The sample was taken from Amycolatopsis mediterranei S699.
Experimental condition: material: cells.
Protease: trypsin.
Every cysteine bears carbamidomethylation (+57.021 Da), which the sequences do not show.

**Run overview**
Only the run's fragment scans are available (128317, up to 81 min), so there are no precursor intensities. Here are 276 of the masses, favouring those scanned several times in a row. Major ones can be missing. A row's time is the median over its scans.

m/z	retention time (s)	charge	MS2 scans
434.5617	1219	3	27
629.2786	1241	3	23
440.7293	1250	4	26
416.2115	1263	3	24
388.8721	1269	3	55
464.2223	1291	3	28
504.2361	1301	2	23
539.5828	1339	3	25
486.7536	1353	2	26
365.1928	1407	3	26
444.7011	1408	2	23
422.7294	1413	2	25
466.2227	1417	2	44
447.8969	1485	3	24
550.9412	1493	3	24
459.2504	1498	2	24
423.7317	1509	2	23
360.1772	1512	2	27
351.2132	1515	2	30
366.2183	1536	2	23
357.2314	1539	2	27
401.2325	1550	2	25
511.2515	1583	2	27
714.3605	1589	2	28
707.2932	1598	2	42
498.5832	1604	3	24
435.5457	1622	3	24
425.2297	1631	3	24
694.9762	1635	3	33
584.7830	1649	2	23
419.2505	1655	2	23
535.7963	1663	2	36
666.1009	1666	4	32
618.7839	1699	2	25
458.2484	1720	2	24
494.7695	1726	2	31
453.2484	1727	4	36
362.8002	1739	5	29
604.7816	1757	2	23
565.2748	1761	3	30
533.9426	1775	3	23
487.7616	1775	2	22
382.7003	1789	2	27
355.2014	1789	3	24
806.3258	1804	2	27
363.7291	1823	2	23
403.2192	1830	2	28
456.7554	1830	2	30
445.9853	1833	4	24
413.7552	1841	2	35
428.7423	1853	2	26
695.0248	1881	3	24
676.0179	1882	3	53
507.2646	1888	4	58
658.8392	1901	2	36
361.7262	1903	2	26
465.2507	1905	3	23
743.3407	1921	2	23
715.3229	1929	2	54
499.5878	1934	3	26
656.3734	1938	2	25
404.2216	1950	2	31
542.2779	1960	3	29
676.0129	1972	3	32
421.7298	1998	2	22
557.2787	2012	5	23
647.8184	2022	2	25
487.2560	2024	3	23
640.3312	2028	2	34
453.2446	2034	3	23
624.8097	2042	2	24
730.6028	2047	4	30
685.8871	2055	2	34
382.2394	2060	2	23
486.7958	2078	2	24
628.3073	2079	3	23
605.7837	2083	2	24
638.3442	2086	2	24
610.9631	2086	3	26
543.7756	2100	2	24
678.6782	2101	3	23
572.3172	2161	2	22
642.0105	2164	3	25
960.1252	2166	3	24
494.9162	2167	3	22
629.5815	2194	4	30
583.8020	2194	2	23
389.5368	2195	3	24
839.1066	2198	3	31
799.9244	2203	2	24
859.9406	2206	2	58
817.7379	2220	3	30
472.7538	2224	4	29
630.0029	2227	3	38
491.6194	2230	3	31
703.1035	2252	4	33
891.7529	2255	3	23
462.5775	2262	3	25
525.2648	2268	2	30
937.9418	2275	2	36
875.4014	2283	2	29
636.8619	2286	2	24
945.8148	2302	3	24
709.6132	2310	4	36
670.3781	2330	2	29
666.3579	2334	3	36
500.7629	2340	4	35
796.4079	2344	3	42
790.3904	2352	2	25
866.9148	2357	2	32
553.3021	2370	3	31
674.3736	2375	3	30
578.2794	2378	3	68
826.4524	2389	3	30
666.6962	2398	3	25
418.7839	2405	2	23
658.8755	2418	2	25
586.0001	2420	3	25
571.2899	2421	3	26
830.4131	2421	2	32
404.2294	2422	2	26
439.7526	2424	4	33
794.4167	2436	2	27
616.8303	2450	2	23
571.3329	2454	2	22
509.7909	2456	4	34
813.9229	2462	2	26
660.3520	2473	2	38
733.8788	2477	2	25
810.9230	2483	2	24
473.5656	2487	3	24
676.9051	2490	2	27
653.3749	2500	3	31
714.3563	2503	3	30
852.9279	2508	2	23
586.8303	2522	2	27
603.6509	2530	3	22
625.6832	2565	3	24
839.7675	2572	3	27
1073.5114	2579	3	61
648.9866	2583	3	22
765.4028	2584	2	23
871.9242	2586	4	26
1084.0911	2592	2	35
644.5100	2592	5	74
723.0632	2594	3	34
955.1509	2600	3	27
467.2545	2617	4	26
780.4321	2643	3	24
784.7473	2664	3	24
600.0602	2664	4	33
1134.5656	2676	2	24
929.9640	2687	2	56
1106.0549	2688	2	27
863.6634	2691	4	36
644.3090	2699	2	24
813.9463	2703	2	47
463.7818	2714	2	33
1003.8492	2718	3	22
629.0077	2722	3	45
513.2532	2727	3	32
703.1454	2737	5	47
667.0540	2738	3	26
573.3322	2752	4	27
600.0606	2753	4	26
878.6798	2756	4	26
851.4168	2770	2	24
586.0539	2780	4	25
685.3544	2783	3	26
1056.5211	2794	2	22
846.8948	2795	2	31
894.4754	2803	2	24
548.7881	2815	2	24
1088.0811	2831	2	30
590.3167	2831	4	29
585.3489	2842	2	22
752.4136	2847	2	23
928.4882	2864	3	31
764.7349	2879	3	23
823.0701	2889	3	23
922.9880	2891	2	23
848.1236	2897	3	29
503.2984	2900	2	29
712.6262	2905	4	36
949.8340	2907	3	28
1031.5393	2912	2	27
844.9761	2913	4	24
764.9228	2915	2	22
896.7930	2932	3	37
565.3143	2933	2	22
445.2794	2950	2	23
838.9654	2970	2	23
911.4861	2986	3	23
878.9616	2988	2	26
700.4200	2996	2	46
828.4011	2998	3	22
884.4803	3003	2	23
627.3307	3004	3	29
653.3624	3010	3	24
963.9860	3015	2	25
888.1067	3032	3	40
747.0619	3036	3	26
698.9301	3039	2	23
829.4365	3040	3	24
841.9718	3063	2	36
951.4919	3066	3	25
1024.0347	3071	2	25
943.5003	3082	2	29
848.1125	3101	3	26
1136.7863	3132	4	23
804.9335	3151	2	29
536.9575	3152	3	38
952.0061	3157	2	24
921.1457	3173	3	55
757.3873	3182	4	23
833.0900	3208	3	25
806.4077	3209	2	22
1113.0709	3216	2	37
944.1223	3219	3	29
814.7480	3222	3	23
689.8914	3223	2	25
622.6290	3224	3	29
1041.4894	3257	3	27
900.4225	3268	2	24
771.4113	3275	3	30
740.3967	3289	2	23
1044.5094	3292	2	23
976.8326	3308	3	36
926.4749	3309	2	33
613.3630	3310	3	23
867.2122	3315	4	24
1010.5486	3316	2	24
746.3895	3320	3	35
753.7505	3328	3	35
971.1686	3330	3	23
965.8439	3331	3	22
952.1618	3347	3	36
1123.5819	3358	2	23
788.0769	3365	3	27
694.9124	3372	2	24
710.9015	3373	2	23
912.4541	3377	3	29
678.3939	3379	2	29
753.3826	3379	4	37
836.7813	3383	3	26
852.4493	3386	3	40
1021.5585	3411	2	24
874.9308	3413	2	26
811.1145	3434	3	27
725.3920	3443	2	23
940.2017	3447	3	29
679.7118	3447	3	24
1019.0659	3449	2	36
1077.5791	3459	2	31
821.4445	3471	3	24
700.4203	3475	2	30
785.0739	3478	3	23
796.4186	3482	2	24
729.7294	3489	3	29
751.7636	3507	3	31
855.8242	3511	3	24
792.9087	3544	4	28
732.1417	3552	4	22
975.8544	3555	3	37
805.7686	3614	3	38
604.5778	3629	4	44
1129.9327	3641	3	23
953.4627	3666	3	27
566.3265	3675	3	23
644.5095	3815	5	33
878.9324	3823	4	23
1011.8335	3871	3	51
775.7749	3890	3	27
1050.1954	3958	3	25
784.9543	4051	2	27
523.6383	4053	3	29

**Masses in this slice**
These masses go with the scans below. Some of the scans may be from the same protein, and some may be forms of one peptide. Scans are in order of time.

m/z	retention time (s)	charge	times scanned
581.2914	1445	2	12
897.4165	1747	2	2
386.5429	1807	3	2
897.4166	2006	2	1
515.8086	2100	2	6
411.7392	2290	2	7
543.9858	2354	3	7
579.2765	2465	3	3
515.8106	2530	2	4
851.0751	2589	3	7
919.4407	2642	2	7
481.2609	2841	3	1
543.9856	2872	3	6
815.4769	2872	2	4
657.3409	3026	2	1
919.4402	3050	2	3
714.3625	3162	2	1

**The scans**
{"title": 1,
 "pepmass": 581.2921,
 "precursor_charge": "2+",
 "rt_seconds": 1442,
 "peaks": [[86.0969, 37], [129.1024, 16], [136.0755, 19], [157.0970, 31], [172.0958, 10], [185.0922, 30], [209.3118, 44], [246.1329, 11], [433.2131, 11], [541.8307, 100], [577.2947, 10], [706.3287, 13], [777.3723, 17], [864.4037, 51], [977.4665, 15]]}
Candidate sequences:
1) SPLSAEGSSAQK | 90%
Source protein: Phosphate-binding protein (RAM_46195, A0A9R0P7J7)
Peaks accounted for:
- 86.0969: Imm-L/I
- 129.1024: y1-H2O
- 157.0970: a2
- 185.0922: b2
- 577.2947: y6
- 706.3287: y7
- 777.3723: y8
- 864.4037: y9

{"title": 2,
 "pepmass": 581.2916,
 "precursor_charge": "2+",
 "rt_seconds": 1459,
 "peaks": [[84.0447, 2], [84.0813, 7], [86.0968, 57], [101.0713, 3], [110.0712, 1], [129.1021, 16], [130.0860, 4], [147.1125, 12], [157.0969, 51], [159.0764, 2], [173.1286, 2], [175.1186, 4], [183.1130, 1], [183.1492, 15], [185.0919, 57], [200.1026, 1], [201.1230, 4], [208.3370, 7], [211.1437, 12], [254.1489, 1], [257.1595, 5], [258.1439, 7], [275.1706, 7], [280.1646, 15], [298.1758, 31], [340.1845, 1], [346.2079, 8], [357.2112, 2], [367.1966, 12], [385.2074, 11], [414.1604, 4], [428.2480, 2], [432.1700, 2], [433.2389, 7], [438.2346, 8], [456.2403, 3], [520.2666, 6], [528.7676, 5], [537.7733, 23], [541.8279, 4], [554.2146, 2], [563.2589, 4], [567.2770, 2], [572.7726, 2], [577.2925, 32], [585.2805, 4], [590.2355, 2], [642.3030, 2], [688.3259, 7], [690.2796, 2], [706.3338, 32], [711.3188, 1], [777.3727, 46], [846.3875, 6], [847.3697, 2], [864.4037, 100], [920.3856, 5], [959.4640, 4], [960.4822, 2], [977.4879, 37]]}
Same precursor as scan 1 and at about the same time. Recurring here: that scan's b2, y6, y7, y8 and y9.
Candidate sequences:
1) SPLSAEGSSAQK | 99%
Source protein: Phosphate-binding protein (RAM_46195, A0A9R0P7J7)
Peaks accounted for:
- 84.0447: Imm-E-H2O
- 84.0813: Imm-K-NH3
- 86.0968: Imm-L/I
- 101.0713: Imm-Q
- 129.1021: y1-H2O
- 130.0860: y1-NH3
- 147.1125: y1
- 157.0969: a2
- 159.0764: SA internal
- 173.1286: LS-CO internal
- 183.1130: LS-H2O internal
- 183.1492: PL-CO internal
- 185.0919: b2
- 200.1026: AQ internal
- 201.1230: LS internal
- 211.1437: PL internal
- 257.1595: y2-H2O
- 258.1439: y2-NH3
- 275.1706: y2
- 280.1646: b3-H2O
- 298.1758: b3
- 346.2079: y3
- 357.2112: a4
- 367.1966: b4-H2O
- 385.2074: b4
- 428.2480: a5
- 433.2389: y4
- 438.2346: b5-H2O
- 456.2403: b5
- 520.2666: y5
- 528.7676: y11-H2O++
- 537.7733: y11++
- 567.2770: b6-H2O
- 572.7726: prec-NH3++
- 577.2925: y6
- 585.2805: b6
- 642.3030: b7
- 688.3259: y7-H2O
- 706.3338: y7
- 777.3727: y8
- 846.3875: y9-H2O
- 847.3697: y9-NH3
- 864.4037: y9
- 977.4879: y10

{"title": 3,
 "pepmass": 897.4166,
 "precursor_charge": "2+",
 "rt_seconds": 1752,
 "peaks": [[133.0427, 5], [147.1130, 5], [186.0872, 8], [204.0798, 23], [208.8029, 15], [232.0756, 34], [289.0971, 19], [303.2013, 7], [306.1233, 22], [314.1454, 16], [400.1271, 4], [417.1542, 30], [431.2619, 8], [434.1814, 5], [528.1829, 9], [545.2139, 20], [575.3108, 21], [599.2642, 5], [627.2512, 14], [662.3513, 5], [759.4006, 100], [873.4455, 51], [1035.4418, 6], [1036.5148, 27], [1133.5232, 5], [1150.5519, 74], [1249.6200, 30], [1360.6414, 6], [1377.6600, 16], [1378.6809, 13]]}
Candidate sequences:
1) CAGQQVNYNPSGSGAGVK | 99%
Source protein: Phosphate-binding protein (RAM_46195, A0A9R0P7J7)
Peaks accounted for:
- 133.0427: a1
- 147.1130: y1
- 186.0872: GQ internal
- 204.0798: a2
- 232.0756: b2
- 289.0971: b3
- 303.2013: y3
- 314.1454: GQQ internal
- 400.1271: b4-NH3
- 417.1542: b4
- 431.2619: y5
- 528.1829: b5-NH3
- 545.2139: b5
- 575.3108: y7
- 627.2512: b6-NH3
- 662.3513: y8
- 759.4006: y9
- 873.4455: y10
- 1035.4418: b9
- 1036.5148: y11
- 1133.5232: y12-NH3
- 1150.5519: y12
- 1249.6200: y13
- 1360.6414: y14-NH3

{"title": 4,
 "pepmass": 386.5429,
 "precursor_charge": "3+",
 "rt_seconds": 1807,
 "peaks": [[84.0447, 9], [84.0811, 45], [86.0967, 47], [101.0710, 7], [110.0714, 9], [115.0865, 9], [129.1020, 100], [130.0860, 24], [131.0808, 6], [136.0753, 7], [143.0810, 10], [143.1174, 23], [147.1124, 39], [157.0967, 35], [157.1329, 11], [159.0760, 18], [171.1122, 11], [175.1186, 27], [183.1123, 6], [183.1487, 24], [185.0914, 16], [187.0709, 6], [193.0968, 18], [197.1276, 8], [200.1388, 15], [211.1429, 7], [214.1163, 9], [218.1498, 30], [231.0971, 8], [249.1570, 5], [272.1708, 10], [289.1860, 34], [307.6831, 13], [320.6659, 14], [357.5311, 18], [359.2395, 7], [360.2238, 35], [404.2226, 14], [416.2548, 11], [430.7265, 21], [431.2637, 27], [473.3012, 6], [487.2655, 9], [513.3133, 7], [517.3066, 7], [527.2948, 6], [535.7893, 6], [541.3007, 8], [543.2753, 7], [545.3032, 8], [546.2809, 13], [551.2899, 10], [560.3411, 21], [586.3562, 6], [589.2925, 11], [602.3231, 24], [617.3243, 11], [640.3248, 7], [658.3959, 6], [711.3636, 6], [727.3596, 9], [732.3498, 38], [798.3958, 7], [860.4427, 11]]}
Candidate sequences:
1) SPIKDADAAAAK | 99%
Source protein: Phosphate-binding protein (RAM_46195, A0A9R0P7J7)
Peaks accounted for:
- 84.0811: Imm-K-NH3
- 86.0967: Imm-L/I
- 115.0865: AA-CO internal
- 129.1020: y1-H2O
- 130.0860: y1-NH3
- 143.0810: AA internal
- 147.1124: y1
- 157.0967: a2
- 159.0760: DA-CO internal
- 183.1487: PI-CO internal
- 185.0914: b2
- 187.0709: DA internal
- 200.1388: y2-H2O
- 211.1429: PI internal
- 214.1163: AAA internal
- 218.1498: y2
- 289.1860: y3
- 357.5311: y11+++
- 360.2238: y4
- 430.7265: y9++
- 431.2637: y5
- 487.2655: y10++
- 535.7893: y11++
- 541.3007: b5
- 546.2809: y6
- 617.3243: y7
- 640.3248: PIKDAD internal
- 727.3596: b7
- 732.3498: y8
- 798.3958: b8
- 860.4427: y9

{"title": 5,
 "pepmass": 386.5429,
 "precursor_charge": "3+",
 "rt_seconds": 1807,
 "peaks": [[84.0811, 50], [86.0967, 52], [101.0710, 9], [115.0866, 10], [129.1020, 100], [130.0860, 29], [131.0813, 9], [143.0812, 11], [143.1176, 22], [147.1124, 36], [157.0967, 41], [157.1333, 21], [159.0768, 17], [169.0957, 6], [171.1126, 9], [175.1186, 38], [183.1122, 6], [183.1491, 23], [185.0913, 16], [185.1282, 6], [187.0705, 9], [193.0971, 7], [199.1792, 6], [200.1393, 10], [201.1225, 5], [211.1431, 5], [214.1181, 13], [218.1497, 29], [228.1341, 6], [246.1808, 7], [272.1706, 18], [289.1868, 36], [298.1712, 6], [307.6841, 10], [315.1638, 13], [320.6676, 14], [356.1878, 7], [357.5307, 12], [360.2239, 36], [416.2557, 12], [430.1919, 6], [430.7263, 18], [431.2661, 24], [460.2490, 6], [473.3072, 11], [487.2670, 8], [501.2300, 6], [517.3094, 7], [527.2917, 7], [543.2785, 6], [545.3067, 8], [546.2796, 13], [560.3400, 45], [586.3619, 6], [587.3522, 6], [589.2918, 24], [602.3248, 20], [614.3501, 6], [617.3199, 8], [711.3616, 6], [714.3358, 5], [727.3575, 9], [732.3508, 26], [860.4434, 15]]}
The same precursor as scan 4 and at about the same time. Recurring here: scan 4's y5, y6, y7, y8, y9, y9++, y10++ and y11+++.
Candidate sequences:
1) SPIKDADAAAAK | 99%
Source protein: Phosphate-binding protein (RAM_46195, A0A9R0P7J7)
Peaks accounted for:
- 84.0811: Imm-K-NH3
- 86.0967: Imm-L/I
- 129.1020: y1-H2O
- 130.0860: y1-NH3
- 147.1124: y1
- 157.0967: a2
- 185.0913: b2
- 200.1393: y2-H2O
- 201.1225: y2-NH3
- 214.1181: AAA internal
- 218.1497: y2
- 289.1868: y3
- 298.1712: b3
- 315.1638: KDA internal
- 357.5307: y11+++
- 360.2239: y4
- 430.1919: KDAD internal
- 430.7263: y9++
- 431.2661: y5
- 487.2670: y10++
- 546.2796: y6
- 617.3199: y7
- 714.3358: y8-H2O
- 727.3575: b7
- 732.3508: y8
- 860.4434: y9

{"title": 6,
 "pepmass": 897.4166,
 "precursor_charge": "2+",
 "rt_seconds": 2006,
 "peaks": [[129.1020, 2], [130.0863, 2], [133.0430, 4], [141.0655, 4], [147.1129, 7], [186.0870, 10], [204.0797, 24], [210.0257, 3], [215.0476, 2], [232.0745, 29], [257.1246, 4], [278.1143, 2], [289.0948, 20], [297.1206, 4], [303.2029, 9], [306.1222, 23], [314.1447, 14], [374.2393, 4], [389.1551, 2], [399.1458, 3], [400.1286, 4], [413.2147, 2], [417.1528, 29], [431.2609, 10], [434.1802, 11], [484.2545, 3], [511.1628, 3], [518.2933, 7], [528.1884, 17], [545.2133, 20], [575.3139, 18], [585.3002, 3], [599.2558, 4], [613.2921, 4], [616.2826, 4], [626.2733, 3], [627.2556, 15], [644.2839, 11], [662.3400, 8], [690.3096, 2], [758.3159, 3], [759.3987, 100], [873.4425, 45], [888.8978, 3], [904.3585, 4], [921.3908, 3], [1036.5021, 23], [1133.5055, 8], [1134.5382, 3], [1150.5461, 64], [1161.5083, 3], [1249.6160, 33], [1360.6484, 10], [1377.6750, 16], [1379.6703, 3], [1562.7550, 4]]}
Same precursor as scan 3, but 4 min later. Recurring here: that scan's y5, y7, y8, y9, y10, y11, y12 and y13.
Candidate sequences:
1) CAGQQVNYNPSGSGAGVK | 99%
Source protein: Phosphate-binding protein (RAM_46195, A0A9R0P7J7)
Peaks accounted for:
- 129.1020: y1-H2O
- 130.0863: y1-NH3
- 133.0430: a1
- 147.1129: y1
- 186.0870: GQ internal
- 204.0797: a2
- 232.0745: b2
- 257.1246: QQ internal
- 278.1143: NY internal
- 289.0948: b3
- 303.2029: y3
- 314.1447: GQQ internal
- 374.2393: y4
- 399.1458: b4-H2O
- 400.1286: b4-NH3
- 413.2147: GQQV internal
- 417.1528: b4
- 431.2609: y5
- 518.2933: y6
- 528.1884: b5-NH3
- 545.2133: b5
- 575.3139: y7
- 616.2826: a6
- 626.2733: b6-H2O
- 627.2556: b6-NH3
- 644.2839: b6
- 662.3400: y8
- 759.3987: y9
- 873.4425: y10
- 888.8978: prec-NH3++
- 904.3585: b8-NH3
- 921.3908: b8
- 1036.5021: y11
- 1150.5461: y12
- 1249.6160: y13
- 1360.6484: y14-NH3
- 1377.6750: y14
- 1562.7550: y16

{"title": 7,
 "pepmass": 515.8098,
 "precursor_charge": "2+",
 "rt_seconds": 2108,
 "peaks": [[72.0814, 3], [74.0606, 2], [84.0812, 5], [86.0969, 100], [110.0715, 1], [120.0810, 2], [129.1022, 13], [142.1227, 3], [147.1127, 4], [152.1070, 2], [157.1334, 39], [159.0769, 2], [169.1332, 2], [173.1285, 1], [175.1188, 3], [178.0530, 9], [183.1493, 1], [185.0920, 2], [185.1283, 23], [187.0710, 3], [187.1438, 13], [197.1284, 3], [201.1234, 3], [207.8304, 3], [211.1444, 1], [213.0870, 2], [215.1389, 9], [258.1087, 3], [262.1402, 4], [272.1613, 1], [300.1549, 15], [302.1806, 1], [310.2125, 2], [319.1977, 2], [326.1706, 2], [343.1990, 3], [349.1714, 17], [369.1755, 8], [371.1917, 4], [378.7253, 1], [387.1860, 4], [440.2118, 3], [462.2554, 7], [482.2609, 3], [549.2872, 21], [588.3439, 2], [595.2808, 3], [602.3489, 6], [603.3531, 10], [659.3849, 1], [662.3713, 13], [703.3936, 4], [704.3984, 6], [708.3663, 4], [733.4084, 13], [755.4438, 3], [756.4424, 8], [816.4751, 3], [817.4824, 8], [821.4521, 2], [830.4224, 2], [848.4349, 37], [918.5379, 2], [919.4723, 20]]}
Candidate sequences:
1) LTLTPSVTAK | 99%
Source protein: Phosphate-binding protein (RAM_46195, A0A9R0P7J7)
Peaks accounted for:
- 72.0814: Imm-V
- 74.0606: Imm-T
- 84.0812: Imm-K-NH3
- 86.0969: Imm-L/I
- 129.1022: y1-H2O
- 147.1127: y1
- 187.1438: a2
- 197.1284: b2-H2O
- 201.1234: y2-NH3
- 215.1389: b2
- 272.1613: VTA internal
- 310.2125: b3-H2O
- 319.1977: y3
- 343.1990: y7-H2O++
- 602.3489: y6
- 703.3936: y7
- 816.4751: y8
Probably mixed in: LADALSISDK, 2+, precursor 516.78. Ions: b2 185.1283, y2 262.1402, b3 300.1549, y3 349.1714, b4 371.1917, y4 462.2554, y5 549.2872, y6 662.3713, y7 733.4084, y8 848.4349, y9 919.4723

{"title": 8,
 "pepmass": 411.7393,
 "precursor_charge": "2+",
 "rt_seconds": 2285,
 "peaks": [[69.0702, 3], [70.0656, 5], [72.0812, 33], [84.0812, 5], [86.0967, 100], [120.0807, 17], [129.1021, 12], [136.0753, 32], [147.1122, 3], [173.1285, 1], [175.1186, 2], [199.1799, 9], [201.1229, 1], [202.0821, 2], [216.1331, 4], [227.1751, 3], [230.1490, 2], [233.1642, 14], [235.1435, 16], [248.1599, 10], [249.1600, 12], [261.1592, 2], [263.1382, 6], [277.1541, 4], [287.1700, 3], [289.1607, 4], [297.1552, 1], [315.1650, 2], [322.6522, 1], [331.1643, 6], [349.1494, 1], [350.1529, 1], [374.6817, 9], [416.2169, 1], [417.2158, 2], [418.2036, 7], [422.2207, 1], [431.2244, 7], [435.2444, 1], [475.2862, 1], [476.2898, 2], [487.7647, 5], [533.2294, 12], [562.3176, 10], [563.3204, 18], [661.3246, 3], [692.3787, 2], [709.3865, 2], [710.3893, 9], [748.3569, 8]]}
Candidate sequences:
1) IFSGGITK | 99%
Source protein: Phosphate-binding protein (RAM_46195, A0A9R0P7J7)
Peaks accounted for:
- 84.0812: Imm-K-NH3
- 86.0967: Imm-L/I
- 120.0807: Imm-F
- 129.1021: y1-H2O
- 147.1122: y1
- 201.1229: y4-NH3++
- 202.0821: SGG internal
- 230.1490: y2-H2O
- 233.1642: a2
- 248.1599: y2
- 261.1592: b2
- 315.1650: SGGI internal
- 349.1494: FSGG internal
- 475.2862: y5
- 562.3176: y6
- 709.3865: y7

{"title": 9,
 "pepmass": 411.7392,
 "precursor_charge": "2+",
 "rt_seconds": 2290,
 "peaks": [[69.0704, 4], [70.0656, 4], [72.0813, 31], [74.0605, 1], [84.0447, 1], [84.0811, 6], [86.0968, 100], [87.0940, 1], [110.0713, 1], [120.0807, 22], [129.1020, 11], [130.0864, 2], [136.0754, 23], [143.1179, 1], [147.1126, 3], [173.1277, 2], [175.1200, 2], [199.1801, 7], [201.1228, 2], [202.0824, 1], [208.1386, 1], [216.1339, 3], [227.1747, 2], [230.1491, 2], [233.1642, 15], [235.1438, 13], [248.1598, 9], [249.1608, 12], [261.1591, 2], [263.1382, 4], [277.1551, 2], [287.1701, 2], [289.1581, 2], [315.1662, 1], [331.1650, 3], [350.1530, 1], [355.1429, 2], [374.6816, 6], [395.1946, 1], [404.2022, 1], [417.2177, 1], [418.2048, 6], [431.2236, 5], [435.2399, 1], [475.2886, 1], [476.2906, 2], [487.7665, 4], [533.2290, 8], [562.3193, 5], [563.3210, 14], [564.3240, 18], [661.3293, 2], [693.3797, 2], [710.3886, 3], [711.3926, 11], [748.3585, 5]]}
The same precursor as scan 8 and at about the same time. Shared peaks include that scan's b2, y1, y2, y5 and y6.
Candidate sequences:
1) IFSGGITK | 98%
Source protein: Phosphate-binding protein (RAM_46195, A0A9R0P7J7)
Peaks accounted for:
- 74.0605: Imm-T
- 84.0811: Imm-K-NH3
- 86.0968: Imm-L/I
- 120.0807: Imm-F
- 129.1020: y1-H2O
- 130.0864: y1-NH3
- 147.1126: y1
- 201.1228: y4-NH3++
- 202.0824: SGG internal
- 230.1491: y2-H2O
- 233.1642: a2
- 248.1598: y2
- 261.1591: b2
- 315.1662: SGGI internal
- 475.2886: y5
- 562.3193: y6

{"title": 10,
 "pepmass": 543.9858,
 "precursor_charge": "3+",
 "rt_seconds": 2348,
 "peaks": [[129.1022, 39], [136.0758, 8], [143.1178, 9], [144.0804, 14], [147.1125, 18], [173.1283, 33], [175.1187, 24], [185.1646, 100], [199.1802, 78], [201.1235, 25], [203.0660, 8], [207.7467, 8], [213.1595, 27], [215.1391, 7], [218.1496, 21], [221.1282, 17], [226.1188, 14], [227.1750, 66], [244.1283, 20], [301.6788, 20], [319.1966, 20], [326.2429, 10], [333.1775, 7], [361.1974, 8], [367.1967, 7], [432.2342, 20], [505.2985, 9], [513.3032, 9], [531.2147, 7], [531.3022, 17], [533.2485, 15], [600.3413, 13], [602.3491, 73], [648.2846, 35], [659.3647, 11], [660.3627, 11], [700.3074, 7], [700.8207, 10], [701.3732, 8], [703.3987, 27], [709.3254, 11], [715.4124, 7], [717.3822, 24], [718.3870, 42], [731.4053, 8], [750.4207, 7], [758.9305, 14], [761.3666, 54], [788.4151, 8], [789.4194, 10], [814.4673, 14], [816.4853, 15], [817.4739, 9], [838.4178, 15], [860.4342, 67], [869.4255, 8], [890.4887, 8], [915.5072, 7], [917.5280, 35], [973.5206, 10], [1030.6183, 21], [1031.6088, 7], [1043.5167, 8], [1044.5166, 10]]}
Against scan 7, this peptide measures about 599.33 Da heavier. The peaks in common include scan 7's y1, y3, y6, y7 and y8. Shifted by that mass: that scan's b2 to 814.4673 (b8 here).
Candidate sequences:
1) LSGVDKLTLTPSVTAK | 99%
Source protein: Phosphate-binding protein (RAM_46195, A0A9R0P7J7)
Peaks accounted for:
- 129.1022: y1-H2O
- 147.1125: y1
- 173.1283: a2
- 201.1235: b2
- 218.1496: y2
- 226.1188: SGV-H2O internal
- 244.1283: SGV internal
- 301.6788: y6++
- 319.1966: y3
- 505.2985: y5
- 600.3413: b6
- 602.3491: y6
- 703.3987: y7
- 715.4124: y14++
- 750.4207: y15-NH3++
- 758.9305: y15++
- 814.4673: b8
- 816.4853: y8
- 917.5280: y9
- 1030.6183: y10
Probably mixed in: LLVLDAEDAK, 2+, precursor 543.81. Ions: b2 227.1750, b3 326.2429, y3 333.1775, y6 648.2846, y7 761.3666, y8 860.4342, y9 973.5206

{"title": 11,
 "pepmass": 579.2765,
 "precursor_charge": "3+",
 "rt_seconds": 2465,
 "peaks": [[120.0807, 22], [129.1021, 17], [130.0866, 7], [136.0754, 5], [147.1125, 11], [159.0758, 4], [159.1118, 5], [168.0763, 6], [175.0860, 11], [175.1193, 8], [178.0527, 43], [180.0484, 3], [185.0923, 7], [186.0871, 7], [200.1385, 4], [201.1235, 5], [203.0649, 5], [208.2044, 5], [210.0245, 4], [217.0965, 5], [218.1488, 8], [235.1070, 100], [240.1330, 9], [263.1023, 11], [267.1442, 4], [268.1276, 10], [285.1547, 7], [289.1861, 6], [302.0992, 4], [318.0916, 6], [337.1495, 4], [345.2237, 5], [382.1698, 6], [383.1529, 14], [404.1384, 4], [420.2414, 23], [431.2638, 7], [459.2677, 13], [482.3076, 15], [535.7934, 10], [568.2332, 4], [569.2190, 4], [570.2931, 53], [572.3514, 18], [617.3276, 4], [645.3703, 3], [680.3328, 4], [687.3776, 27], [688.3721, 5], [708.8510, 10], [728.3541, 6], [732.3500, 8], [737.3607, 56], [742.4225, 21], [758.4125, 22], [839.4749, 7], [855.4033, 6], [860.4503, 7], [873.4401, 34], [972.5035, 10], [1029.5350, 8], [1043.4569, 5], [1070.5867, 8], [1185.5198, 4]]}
Relative to scan 4, this peptide measures about 578.20 Da heavier. The peaks in common include scan 4's y1, y2, y3, y5, y7, y8, y9 and y11++.
Candidate sequences:
1) DFGGSDSPIKDADAAAAK | 99%
Source protein: Phosphate-binding protein (RAM_46195, A0A9R0P7J7)
Peaks accounted for:
- 120.0807: Imm-F
- 129.1021: y1-H2O
- 130.0866: y1-NH3
- 147.1125: y1
- 200.1385: y2-H2O
- 201.1235: y2-NH3
- 218.1488: y2
- 235.1070: a2
- 263.1023: b2
- 285.1547: AAAA internal
- 289.1861: y3
- 302.0992: DAD internal
- 431.2638: y5
- 535.7934: y11++
- 617.3276: y7
- 680.3328: y14++
- 708.8510: y15++
- 728.3541: y16-H2O++
- 732.3500: y8
- 737.3607: y16++
- 860.4503: y9
- 1070.5867: y11

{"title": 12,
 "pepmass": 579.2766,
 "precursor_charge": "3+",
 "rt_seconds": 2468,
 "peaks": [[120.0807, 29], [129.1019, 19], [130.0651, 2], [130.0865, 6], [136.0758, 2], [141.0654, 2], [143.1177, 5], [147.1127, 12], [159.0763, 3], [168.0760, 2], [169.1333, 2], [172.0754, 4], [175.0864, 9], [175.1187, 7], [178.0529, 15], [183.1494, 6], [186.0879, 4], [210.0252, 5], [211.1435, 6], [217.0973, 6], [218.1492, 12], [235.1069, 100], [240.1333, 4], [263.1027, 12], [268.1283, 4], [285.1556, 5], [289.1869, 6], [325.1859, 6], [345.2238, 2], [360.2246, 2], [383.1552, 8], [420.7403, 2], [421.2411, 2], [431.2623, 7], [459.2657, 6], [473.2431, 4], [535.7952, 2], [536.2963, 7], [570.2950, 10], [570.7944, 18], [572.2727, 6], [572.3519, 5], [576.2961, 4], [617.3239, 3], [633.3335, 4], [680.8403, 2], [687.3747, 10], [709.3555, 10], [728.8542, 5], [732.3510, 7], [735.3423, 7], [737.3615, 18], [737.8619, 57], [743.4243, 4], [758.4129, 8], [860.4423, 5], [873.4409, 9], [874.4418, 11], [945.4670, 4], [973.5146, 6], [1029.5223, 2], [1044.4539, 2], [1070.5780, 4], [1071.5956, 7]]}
Same precursor as scan 11 and at about the same time. The peaks in common include scan 11's y3, y5, y7, y8, y9, y11, y11++ and y16++.
Candidate sequences:
1) DFGGSDSPIKDADAAAAK | 99%
Source protein: Phosphate-binding protein (RAM_46195, A0A9R0P7J7)
Peaks accounted for:
- 120.0807: Imm-F
- 129.1019: y1-H2O
- 130.0865: y1-NH3
- 147.1127: y1
- 183.1494: PI-CO internal
- 211.1435: PI internal
- 218.1492: y2
- 235.1069: a2
- 263.1027: b2
- 285.1556: AAAA internal
- 289.1869: y3
- 360.2246: y4
- 431.2623: y5
- 535.7952: y11++
- 570.7944: y12-NH3++
- 617.3239: y7
- 728.8542: y16-NH3++
- 732.3510: y8
- 737.3615: y16++
- 860.4423: y9
- 1070.5780: y11

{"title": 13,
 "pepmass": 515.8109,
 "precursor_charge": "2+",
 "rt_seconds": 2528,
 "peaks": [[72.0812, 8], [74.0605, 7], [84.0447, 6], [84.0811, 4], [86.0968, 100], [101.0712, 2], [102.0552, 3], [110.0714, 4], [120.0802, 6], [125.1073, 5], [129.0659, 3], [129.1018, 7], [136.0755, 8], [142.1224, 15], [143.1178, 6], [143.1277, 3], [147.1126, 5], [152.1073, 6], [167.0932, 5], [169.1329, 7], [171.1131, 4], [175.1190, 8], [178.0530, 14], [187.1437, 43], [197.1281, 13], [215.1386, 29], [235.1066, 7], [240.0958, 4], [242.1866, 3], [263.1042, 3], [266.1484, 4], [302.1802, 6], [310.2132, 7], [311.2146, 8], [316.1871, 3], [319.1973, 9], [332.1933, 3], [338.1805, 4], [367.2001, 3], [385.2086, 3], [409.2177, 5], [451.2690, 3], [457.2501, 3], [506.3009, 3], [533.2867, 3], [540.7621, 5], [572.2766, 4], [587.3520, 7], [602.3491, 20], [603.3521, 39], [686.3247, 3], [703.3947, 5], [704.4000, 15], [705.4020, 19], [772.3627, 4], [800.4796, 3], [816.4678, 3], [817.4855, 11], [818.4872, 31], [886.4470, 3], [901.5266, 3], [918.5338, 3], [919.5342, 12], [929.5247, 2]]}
Same precursor as scan 7, but 7 min later. Recurring here: that scan's b2, y1, y3, y6 and y7.
Candidate sequences:
1) LTLTPSVTAK | 99%
Source protein: Phosphate-binding protein (RAM_46195, A0A9R0P7J7)
Peaks accounted for:
- 72.0812: Imm-V
- 74.0605: Imm-T
- 84.0811: Imm-K-NH3
- 86.0968: Imm-L/I
- 129.1018: y1-H2O
- 147.1126: y1
- 187.1437: a2
- 197.1281: b2-H2O
- 215.1386: b2
- 310.2132: b3-H2O
- 316.1871: TLT internal
- 319.1973: y3
- 385.2086: TPSV internal
- 602.3491: y6
- 703.3947: y7

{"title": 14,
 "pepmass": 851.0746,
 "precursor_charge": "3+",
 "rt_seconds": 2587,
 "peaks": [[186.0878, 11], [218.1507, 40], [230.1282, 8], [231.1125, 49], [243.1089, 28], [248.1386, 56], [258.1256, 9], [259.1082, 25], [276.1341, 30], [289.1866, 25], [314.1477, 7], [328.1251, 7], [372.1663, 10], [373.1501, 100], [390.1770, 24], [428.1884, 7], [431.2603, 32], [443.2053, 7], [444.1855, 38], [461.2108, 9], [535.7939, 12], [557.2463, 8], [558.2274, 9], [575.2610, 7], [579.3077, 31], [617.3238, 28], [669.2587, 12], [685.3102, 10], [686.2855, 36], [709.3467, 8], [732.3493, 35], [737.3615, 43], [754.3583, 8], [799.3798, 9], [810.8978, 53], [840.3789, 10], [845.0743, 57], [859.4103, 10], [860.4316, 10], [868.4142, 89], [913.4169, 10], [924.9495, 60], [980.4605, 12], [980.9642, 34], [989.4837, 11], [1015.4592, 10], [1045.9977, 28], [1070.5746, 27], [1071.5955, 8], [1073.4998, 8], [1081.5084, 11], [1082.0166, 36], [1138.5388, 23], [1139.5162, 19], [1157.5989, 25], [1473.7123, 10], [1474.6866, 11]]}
Compared with scan 12, the neutral mass is about 815.39 Da heavier. The peaks in common include that scan's y3, y5, y7, y8, y9, y11, y11++ and y16++.
Candidate sequences:
1) QFNANQIDFGGSDSPIKDADAAAAK | 99%
Source protein: Phosphate-binding protein (RAM_46195, A0A9R0P7J7)
Peaks accounted for:
- 186.0878: NA internal
- 218.1507: y2
- 243.1089: NQ internal
- 248.1386: a2
- 258.1256: b2-H2O
- 259.1082: b2-NH3
- 276.1341: b2
- 289.1866: y3
- 314.1477: ANQ internal
- 372.1663: b3-H2O
- 373.1501: b3-NH3
- 390.1770: b3
- 428.1884: NANQ internal
- 431.2603: y5
- 443.2053: b4-H2O
- 444.1855: b4-NH3
- 461.2108: b4
- 535.7939: y11++
- 557.2463: b5-H2O
- 558.2274: b5-NH3
- 575.2610: b5
- 579.3077: y12++
- 617.3238: y7
- 685.3102: b6-H2O
- 686.2855: b6-NH3
- 732.3493: y8
- 737.3615: y16++
- 799.3798: b7-NH3
- 810.8978: y17++
- 845.0743: prec-H2O+++
- 859.4103: y18-H2O++
- 860.4316: y9
- 868.4142: y18++
- 913.4169: b8-H2O
- 924.9495: y19++
- 980.4605: y20-NH3++
- 1045.9977: y21++
- 1070.5746: y11
- 1081.5084: y22++
- 1138.5388: y23++
- 1157.5989: y12
- 1473.7123: y16

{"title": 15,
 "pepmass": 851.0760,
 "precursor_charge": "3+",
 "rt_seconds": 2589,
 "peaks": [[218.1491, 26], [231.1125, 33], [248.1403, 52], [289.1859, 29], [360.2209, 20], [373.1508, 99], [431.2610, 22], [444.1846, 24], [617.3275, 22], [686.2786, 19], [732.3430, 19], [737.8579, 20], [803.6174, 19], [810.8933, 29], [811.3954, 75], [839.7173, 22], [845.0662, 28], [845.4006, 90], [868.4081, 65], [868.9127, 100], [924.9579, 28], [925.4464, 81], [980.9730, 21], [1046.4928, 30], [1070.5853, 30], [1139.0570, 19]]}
The same precursor as scan 14 and at about the same time. Recurring here: that scan's y3, y5, y7, y8, y11, y17++, y18++ and y19++.
Candidate sequences:
1) QFNANQIDFGGSDSPIKDADAAAAK | 90%
Source protein: Phosphate-binding protein (RAM_46195, A0A9R0P7J7)
Peaks accounted for:
- 218.1491: y2
- 248.1403: a2
- 289.1859: y3
- 360.2209: y4
- 373.1508: b3-NH3
- 431.2610: y5
- 444.1846: b4-NH3
- 617.3275: y7
- 686.2786: b6-NH3
- 732.3430: y8
- 810.8933: y17++
- 845.0662: prec-H2O+++
- 845.4006: prec-NH3+++
- 868.4081: y18++
- 868.9127: y18++ iso1
- 924.9579: y19++
- 1070.5853: y11

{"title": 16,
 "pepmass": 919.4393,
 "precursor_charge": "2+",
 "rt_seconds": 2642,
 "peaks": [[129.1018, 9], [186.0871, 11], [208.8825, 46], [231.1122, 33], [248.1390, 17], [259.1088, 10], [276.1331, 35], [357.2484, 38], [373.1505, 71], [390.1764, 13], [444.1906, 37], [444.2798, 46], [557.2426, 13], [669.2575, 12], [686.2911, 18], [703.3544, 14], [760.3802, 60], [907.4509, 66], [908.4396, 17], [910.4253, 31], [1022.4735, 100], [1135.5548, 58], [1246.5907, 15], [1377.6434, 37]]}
Against scan 14, this peptide measures about 713.34 Da lighter. Recurring here: that scan's b2 and b3. Shifted by that mass: scan 14's y16 to 760.3802 (y8 here).
Candidate sequences:
1) QFNANQIDFGGSDSPIK | 99%
Source protein: Phosphate-binding protein (RAM_46195, A0A9R0P7J7)
Peaks accounted for:
- 129.1018: y1-H2O
- 186.0871: NA internal
- 248.1390: a2
- 259.1088: b2-NH3
- 276.1331: b2
- 357.2484: y3
- 373.1505: b3-NH3
- 390.1764: b3
- 444.1906: b4-NH3
- 444.2798: y4
- 557.2426: b5-H2O
- 686.2911: b6-NH3
- 703.3544: y7
- 760.3802: y8
- 907.4509: y9
- 910.4253: prec-H2O++
- 1022.4735: y10
- 1135.5548: y11
- 1246.5907: y12-NH3

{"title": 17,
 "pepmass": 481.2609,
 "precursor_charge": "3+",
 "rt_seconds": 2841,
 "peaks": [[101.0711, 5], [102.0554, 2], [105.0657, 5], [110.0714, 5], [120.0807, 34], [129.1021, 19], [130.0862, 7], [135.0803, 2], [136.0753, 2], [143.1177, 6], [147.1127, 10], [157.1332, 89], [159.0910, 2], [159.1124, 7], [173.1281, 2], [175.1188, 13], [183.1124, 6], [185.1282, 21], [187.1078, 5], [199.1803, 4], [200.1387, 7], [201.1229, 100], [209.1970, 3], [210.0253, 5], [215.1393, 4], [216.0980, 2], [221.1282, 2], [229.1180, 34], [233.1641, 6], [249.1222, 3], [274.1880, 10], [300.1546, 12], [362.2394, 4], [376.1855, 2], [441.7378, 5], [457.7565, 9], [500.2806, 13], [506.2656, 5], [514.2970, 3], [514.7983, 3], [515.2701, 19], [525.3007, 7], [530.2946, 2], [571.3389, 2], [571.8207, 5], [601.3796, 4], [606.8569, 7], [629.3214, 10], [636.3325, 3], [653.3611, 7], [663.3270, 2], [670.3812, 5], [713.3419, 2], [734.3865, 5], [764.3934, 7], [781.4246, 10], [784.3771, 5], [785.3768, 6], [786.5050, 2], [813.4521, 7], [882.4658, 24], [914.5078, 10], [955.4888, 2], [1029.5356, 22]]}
Candidate sequences:
1) AIDIFTQQYSKK | 99%
Source protein: Phosphate-binding protein (RAM_46195, A0A9R0P7J7)
Peaks accounted for:
- 101.0711: Imm-Q
- 120.0807: Imm-F
- 129.1021: y1-H2O
- 130.0862: y1-NH3
- 136.0753: Imm-Y
- 147.1127: y1
- 157.1332: a2
- 185.1282: b2
- 201.1229: ID-CO internal
- 221.1282: FT-CO internal
- 229.1180: ID internal
- 249.1222: FT internal
- 300.1546: b3
- 362.2394: y3
- 376.1855: DIF internal
- 441.7378: y7++
- 506.2656: y8-H2O++
- 515.2701: y8++
- 525.3007: y4
- 629.3214: y10++
- 636.3325: y5-NH3
- 653.3611: y5
- 764.3934: y6-NH3
- 781.4246: y6
- 882.4658: y7
- 1029.5356: y8

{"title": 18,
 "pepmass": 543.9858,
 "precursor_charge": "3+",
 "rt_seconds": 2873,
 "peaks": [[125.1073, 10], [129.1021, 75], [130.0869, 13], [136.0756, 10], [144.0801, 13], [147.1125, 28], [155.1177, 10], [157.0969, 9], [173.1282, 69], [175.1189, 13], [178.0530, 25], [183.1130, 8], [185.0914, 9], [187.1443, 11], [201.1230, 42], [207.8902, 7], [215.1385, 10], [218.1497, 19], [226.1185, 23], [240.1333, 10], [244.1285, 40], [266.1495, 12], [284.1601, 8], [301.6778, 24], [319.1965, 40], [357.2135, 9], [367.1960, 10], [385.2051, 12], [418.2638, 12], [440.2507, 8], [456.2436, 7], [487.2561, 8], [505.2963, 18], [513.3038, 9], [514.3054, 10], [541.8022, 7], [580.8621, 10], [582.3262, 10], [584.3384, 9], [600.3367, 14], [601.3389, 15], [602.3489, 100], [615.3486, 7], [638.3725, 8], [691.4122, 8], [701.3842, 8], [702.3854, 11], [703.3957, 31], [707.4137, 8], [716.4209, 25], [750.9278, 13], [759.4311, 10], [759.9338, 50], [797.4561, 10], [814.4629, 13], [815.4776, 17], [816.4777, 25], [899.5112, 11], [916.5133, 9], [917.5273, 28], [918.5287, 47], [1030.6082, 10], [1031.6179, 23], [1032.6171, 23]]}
Same precursor as scan 10, but 9 min later. Shared peaks include scan 10's y3, y5, y6, y6++, y7, y8, y9 and y10.
Candidate sequences:
1) LSGVDKLTLTPSVTAK | 99%
Source protein: Phosphate-binding protein (RAM_46195, A0A9R0P7J7)
Peaks accounted for:
- 129.1021: y1-H2O
- 130.0869: y1-NH3
- 147.1125: y1
- 157.0969: GV internal
- 173.1282: a2
- 183.1130: b2-H2O
- 185.0914: PS internal
- 187.1443: LT-CO internal
- 201.1230: b2
- 215.1385: LT internal
- 218.1497: y2
- 240.1333: b3-H2O
- 244.1285: DK internal
- 266.1495: PSV-H2O internal
- 284.1601: PSV internal
- 301.6778: y6++
- 319.1965: y3
- 357.2135: b4
- 385.2051: TPSV internal
- 418.2638: y4
- 456.2436: PSVTA internal
- 505.2963: y5
- 582.3262: b6-H2O
- 584.3384: y6-H2O
- 600.3367: b6
- 602.3489: y6
- 703.3957: y7
- 814.4629: b8
- 815.4776: prec++
- 816.4777: y8
- 899.5112: y9-H2O
- 917.5273: y9
- 1030.6082: y10

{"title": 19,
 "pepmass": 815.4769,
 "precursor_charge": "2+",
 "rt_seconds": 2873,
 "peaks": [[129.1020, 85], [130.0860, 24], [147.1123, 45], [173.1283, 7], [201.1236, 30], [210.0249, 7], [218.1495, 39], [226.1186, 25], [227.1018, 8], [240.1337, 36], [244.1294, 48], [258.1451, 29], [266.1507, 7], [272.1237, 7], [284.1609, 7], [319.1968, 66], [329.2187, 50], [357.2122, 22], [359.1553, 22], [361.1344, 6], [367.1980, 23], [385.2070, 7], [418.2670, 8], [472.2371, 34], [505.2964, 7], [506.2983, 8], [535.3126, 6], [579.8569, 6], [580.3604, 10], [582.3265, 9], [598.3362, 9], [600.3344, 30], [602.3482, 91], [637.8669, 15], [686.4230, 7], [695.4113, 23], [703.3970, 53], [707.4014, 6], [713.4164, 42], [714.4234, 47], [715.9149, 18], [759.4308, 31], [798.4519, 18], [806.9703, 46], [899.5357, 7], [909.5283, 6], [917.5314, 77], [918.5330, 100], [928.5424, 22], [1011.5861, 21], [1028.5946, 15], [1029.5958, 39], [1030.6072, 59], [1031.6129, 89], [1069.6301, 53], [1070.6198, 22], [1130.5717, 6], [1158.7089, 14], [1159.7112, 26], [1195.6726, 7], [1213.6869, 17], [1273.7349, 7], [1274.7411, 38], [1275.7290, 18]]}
Same neutral mass as scan 10, in a different charge state, but 9 min later. Shared peaks include that scan's y1, y2, y3, y5, y6, y7, y9 and y10.
Candidate sequences:
1) LSGVDKLTLTPSVTAK | 99%
Source protein: Phosphate-binding protein (RAM_46195, A0A9R0P7J7)
Peaks accounted for:
- 129.1020: y1-H2O
- 130.0860: y1-NH3
- 147.1123: y1
- 173.1283: a2
- 201.1236: b2
- 218.1495: y2
- 240.1337: b3-H2O
- 244.1294: DK internal
- 258.1451: b3
- 266.1507: PSV-H2O internal
- 272.1237: GVD internal
- 284.1609: PSV internal
- 319.1968: y3
- 329.2187: a4
- 357.2122: b4
- 359.1553: SGVD internal
- 385.2070: TPSV internal
- 418.2670: y4
- 472.2371: b5
- 505.2964: y5
- 579.8569: y11++
- 582.3265: b6-H2O
- 598.3362: b12-NH3++
- 600.3344: b6
- 602.3482: y6
- 695.4113: b7-H2O
- 703.3970: y7
- 713.4164: b7
- 909.5283: b9-H2O
- 917.5314: y9
- 1028.5946: b10
- 1030.6072: y10
- 1158.7089: y11
- 1273.7349: y12

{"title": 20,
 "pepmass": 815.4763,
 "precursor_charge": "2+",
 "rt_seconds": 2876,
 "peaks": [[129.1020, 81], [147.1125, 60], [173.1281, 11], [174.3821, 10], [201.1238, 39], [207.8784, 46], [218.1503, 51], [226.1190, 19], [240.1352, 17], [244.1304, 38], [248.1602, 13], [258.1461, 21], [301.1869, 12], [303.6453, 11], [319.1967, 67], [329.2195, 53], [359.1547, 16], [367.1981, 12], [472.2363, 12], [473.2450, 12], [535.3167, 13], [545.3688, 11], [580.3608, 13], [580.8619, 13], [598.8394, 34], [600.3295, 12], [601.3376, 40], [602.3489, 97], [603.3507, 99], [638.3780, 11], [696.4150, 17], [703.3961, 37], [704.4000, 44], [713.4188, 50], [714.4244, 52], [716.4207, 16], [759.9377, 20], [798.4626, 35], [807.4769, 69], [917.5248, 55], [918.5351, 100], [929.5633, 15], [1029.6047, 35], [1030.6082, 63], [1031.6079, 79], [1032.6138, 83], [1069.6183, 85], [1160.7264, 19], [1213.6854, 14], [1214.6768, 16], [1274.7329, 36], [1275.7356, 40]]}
Same precursor as scan 19 and at about the same time. Shared peaks include scan 19's b7, y1, y2, y3, y6, y7, y9 and y10.
Candidate sequences:
1) LSGVDKLTLTPSVTAK | 99%
Source protein: Phosphate-binding protein (RAM_46195, A0A9R0P7J7)
Peaks accounted for:
- 129.1020: y1-H2O
- 147.1125: y1
- 173.1281: a2
- 201.1238: b2
- 218.1503: y2
- 226.1190: SGV-H2O internal
- 240.1352: b3-H2O
- 244.1304: SGV internal
- 258.1461: b3
- 301.1869: y3-H2O
- 319.1967: y3
- 359.1547: SGVD internal
- 472.2363: b5
- 600.3295: b6
- 602.3489: y6
- 703.3961: y7
- 713.4188: b7
- 798.4626: y8-H2O
- 917.5248: y9
- 1030.6082: y10
- 1031.6079: y10 iso1
- 1032.6138: y10 iso2

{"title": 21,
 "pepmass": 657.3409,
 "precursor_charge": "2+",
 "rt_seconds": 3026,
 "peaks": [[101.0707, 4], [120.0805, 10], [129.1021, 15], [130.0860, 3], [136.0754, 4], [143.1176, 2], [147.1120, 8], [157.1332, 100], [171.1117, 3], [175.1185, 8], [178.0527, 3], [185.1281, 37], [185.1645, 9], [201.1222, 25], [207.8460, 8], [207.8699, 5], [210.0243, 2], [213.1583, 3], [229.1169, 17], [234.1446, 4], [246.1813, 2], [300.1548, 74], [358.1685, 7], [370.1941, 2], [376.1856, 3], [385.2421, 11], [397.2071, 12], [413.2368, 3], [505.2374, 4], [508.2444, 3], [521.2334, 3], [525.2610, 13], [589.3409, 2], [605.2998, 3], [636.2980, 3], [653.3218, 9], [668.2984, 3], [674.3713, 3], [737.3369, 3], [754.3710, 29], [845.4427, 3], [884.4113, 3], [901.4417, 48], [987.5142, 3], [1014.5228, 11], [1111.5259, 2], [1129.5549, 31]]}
Compared with scan 17, the neutral mass is about 128.09 Da lighter. Shared peaks include that scan's b2, b3 and y1. Moved by the same mass: scan 17's y3 to 234.1446 (y2 here), y4 to 397.2071 (y3 here), y5 to 525.2610 (y4 here), y6 to 653.3218 (y5 here), y7 to 754.3710 (y6 here).
Candidate sequences:
1) AIDIFTQQYSK | 99%
Source protein: Phosphate-binding protein (RAM_46195, A0A9R0P7J7)
Peaks accounted for:
- 101.0707: Imm-Q
- 120.0805: Imm-F
- 129.1021: y1-H2O
- 130.0860: y1-NH3
- 136.0754: Imm-Y
- 147.1120: y1
- 157.1332: a2
- 185.1281: b2
- 201.1222: ID-CO internal
- 229.1169: ID internal
- 234.1446: y2
- 300.1548: b3
- 358.1685: TQQ internal
- 376.1856: DIF internal
- 385.2421: a4
- 397.2071: y3
- 413.2368: b4
- 505.2374: FTQQ internal
- 508.2444: y4-NH3
- 521.2334: TQQY internal
- 525.2610: y4
- 636.2980: y5-NH3
- 653.3218: y5
- 737.3369: y6-NH3
- 754.3710: y6
- 884.4113: y7-NH3
- 901.4417: y7
- 1014.5228: y8
- 1111.5259: y9-H2O
- 1129.5549: y9

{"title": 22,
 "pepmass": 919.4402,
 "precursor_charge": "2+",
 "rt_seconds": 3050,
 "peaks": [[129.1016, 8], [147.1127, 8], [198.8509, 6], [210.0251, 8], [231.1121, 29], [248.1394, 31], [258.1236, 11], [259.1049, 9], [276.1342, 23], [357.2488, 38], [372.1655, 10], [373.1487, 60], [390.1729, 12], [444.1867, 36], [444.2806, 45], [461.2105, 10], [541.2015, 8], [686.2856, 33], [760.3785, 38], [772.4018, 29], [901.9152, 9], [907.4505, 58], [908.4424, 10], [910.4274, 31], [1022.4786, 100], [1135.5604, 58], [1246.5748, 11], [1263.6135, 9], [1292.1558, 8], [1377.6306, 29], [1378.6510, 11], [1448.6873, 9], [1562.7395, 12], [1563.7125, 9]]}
The same precursor as scan 16, but 7 min later. The peaks in common include that scan's b2, b3, y3, y4, y8, y9, y10 and y11.
Candidate sequences:
1) QFNANQIDFGGSDSPIK | 99%
Source protein: Phosphate-binding protein (RAM_46195, A0A9R0P7J7)
Peaks accounted for:
- 129.1016: y1-H2O
- 147.1127: y1
- 248.1394: a2
- 258.1236: b2-H2O
- 259.1049: b2-NH3
- 276.1342: b2
- 357.2488: y3
- 372.1655: b3-H2O
- 373.1487: b3-NH3
- 390.1729: b3
- 444.1867: b4-NH3
- 444.2806: y4
- 461.2105: b4
- 686.2856: b6-NH3
- 760.3785: y8
- 907.4505: y9
- 910.4274: prec-H2O++
- 1022.4786: y10
- 1135.5604: y11
- 1263.6135: y12
- 1448.6873: y14
- 1562.7395: y15

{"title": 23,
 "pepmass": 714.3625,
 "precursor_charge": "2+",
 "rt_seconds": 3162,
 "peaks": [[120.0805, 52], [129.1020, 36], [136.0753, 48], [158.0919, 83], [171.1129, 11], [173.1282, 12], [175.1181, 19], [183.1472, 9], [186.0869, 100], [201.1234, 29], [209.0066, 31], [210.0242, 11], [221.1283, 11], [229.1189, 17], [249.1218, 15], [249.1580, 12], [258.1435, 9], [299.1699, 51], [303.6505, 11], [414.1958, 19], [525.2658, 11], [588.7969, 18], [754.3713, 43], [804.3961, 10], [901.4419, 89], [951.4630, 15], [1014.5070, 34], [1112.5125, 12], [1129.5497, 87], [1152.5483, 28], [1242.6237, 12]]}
Compared with scan 21, this peptide measures about 114.04 Da heavier. Shared peaks include that scan's y4, y6, y7, y8 and y9. Shifted by that mass: that scan's b2 to 299.1699 (b3 here), b3 to 414.1958 (b4 here).
Candidate sequences:
1) NAIDIFTQQYSK | 99%
Source protein: Phosphate-binding protein (RAM_46195, A0A9R0P7J7)
Peaks accounted for:
- 120.0805: Imm-F
- 129.1020: y1-H2O
- 136.0753: Imm-Y
- 158.0919: a2
- 186.0869: b2
- 201.1234: ID-CO internal
- 221.1283: FT-CO internal
- 229.1189: ID internal
- 249.1218: FT internal
- 299.1699: b3
- 414.1958: b4
- 525.2658: y4
- 754.3713: y6
- 901.4419: y7
- 1014.5070: y8
- 1112.5125: y9-NH3
- 1129.5497: y9
- 1242.6237: y10

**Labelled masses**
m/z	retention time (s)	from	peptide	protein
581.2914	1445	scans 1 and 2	SPLSAEGSSAQK	Phosphate-binding protein (A0A9R0P7J7)
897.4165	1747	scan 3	CAGQQVNYNPSGSGAGVK	Phosphate-binding protein (A0A9R0P7J7)
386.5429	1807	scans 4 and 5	SPIKDADAAAAK	Phosphate-binding protein (A0A9R0P7J7)
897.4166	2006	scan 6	CAGQQVNYNPSGSGAGVK	Phosphate-binding protein (A0A9R0P7J7)
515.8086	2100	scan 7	LTLTPSVTAK	Phosphate-binding protein (A0A9R0P7J7)
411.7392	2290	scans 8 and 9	IFSGGITK	Phosphate-binding protein (A0A9R0P7J7)
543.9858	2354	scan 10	LSGVDKLTLTPSVTAK	Phosphate-binding protein (A0A9R0P7J7)
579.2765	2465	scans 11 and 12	DFGGSDSPIKDADAAAAK	Phosphate-binding protein (A0A9R0P7J7)
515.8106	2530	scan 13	LTLTPSVTAK	Phosphate-binding protein (A0A9R0P7J7)
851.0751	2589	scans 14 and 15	QFNANQIDFGGSDSPIKDADAAAAK	Phosphate-binding protein (A0A9R0P7J7)
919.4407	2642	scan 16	QFNANQIDFGGSDSPIK	Phosphate-binding protein (A0A9R0P7J7)
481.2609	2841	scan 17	AIDIFTQQYSKK	Phosphate-binding protein (A0A9R0P7J7)
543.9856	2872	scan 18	LSGVDKLTLTPSVTAK	Phosphate-binding protein (A0A9R0P7J7)
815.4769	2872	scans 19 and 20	LSGVDKLTLTPSVTAK	Phosphate-binding protein (A0A9R0P7J7)
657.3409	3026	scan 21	AIDIFTQQYSK	Phosphate-binding protein (A0A9R0P7J7)
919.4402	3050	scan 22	QFNANQIDFGGSDSPIK	Phosphate-binding protein (A0A9R0P7J7)
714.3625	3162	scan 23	NAIDIFTQQYSK	Phosphate-binding protein (A0A9R0P7J7)

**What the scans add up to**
- Scans 1, 2, 3, 4, 5, 6, 7, 8, 9, 10, 11, 12, 13, 14, 15, 16, 17, 18, 19, 20, 21, 22 and 23: 12 peptides of Phosphate-binding protein (RAM_46195, A0A9R0P7J7). These scans cover residues 55-122 and 145-168 of its 376 residues.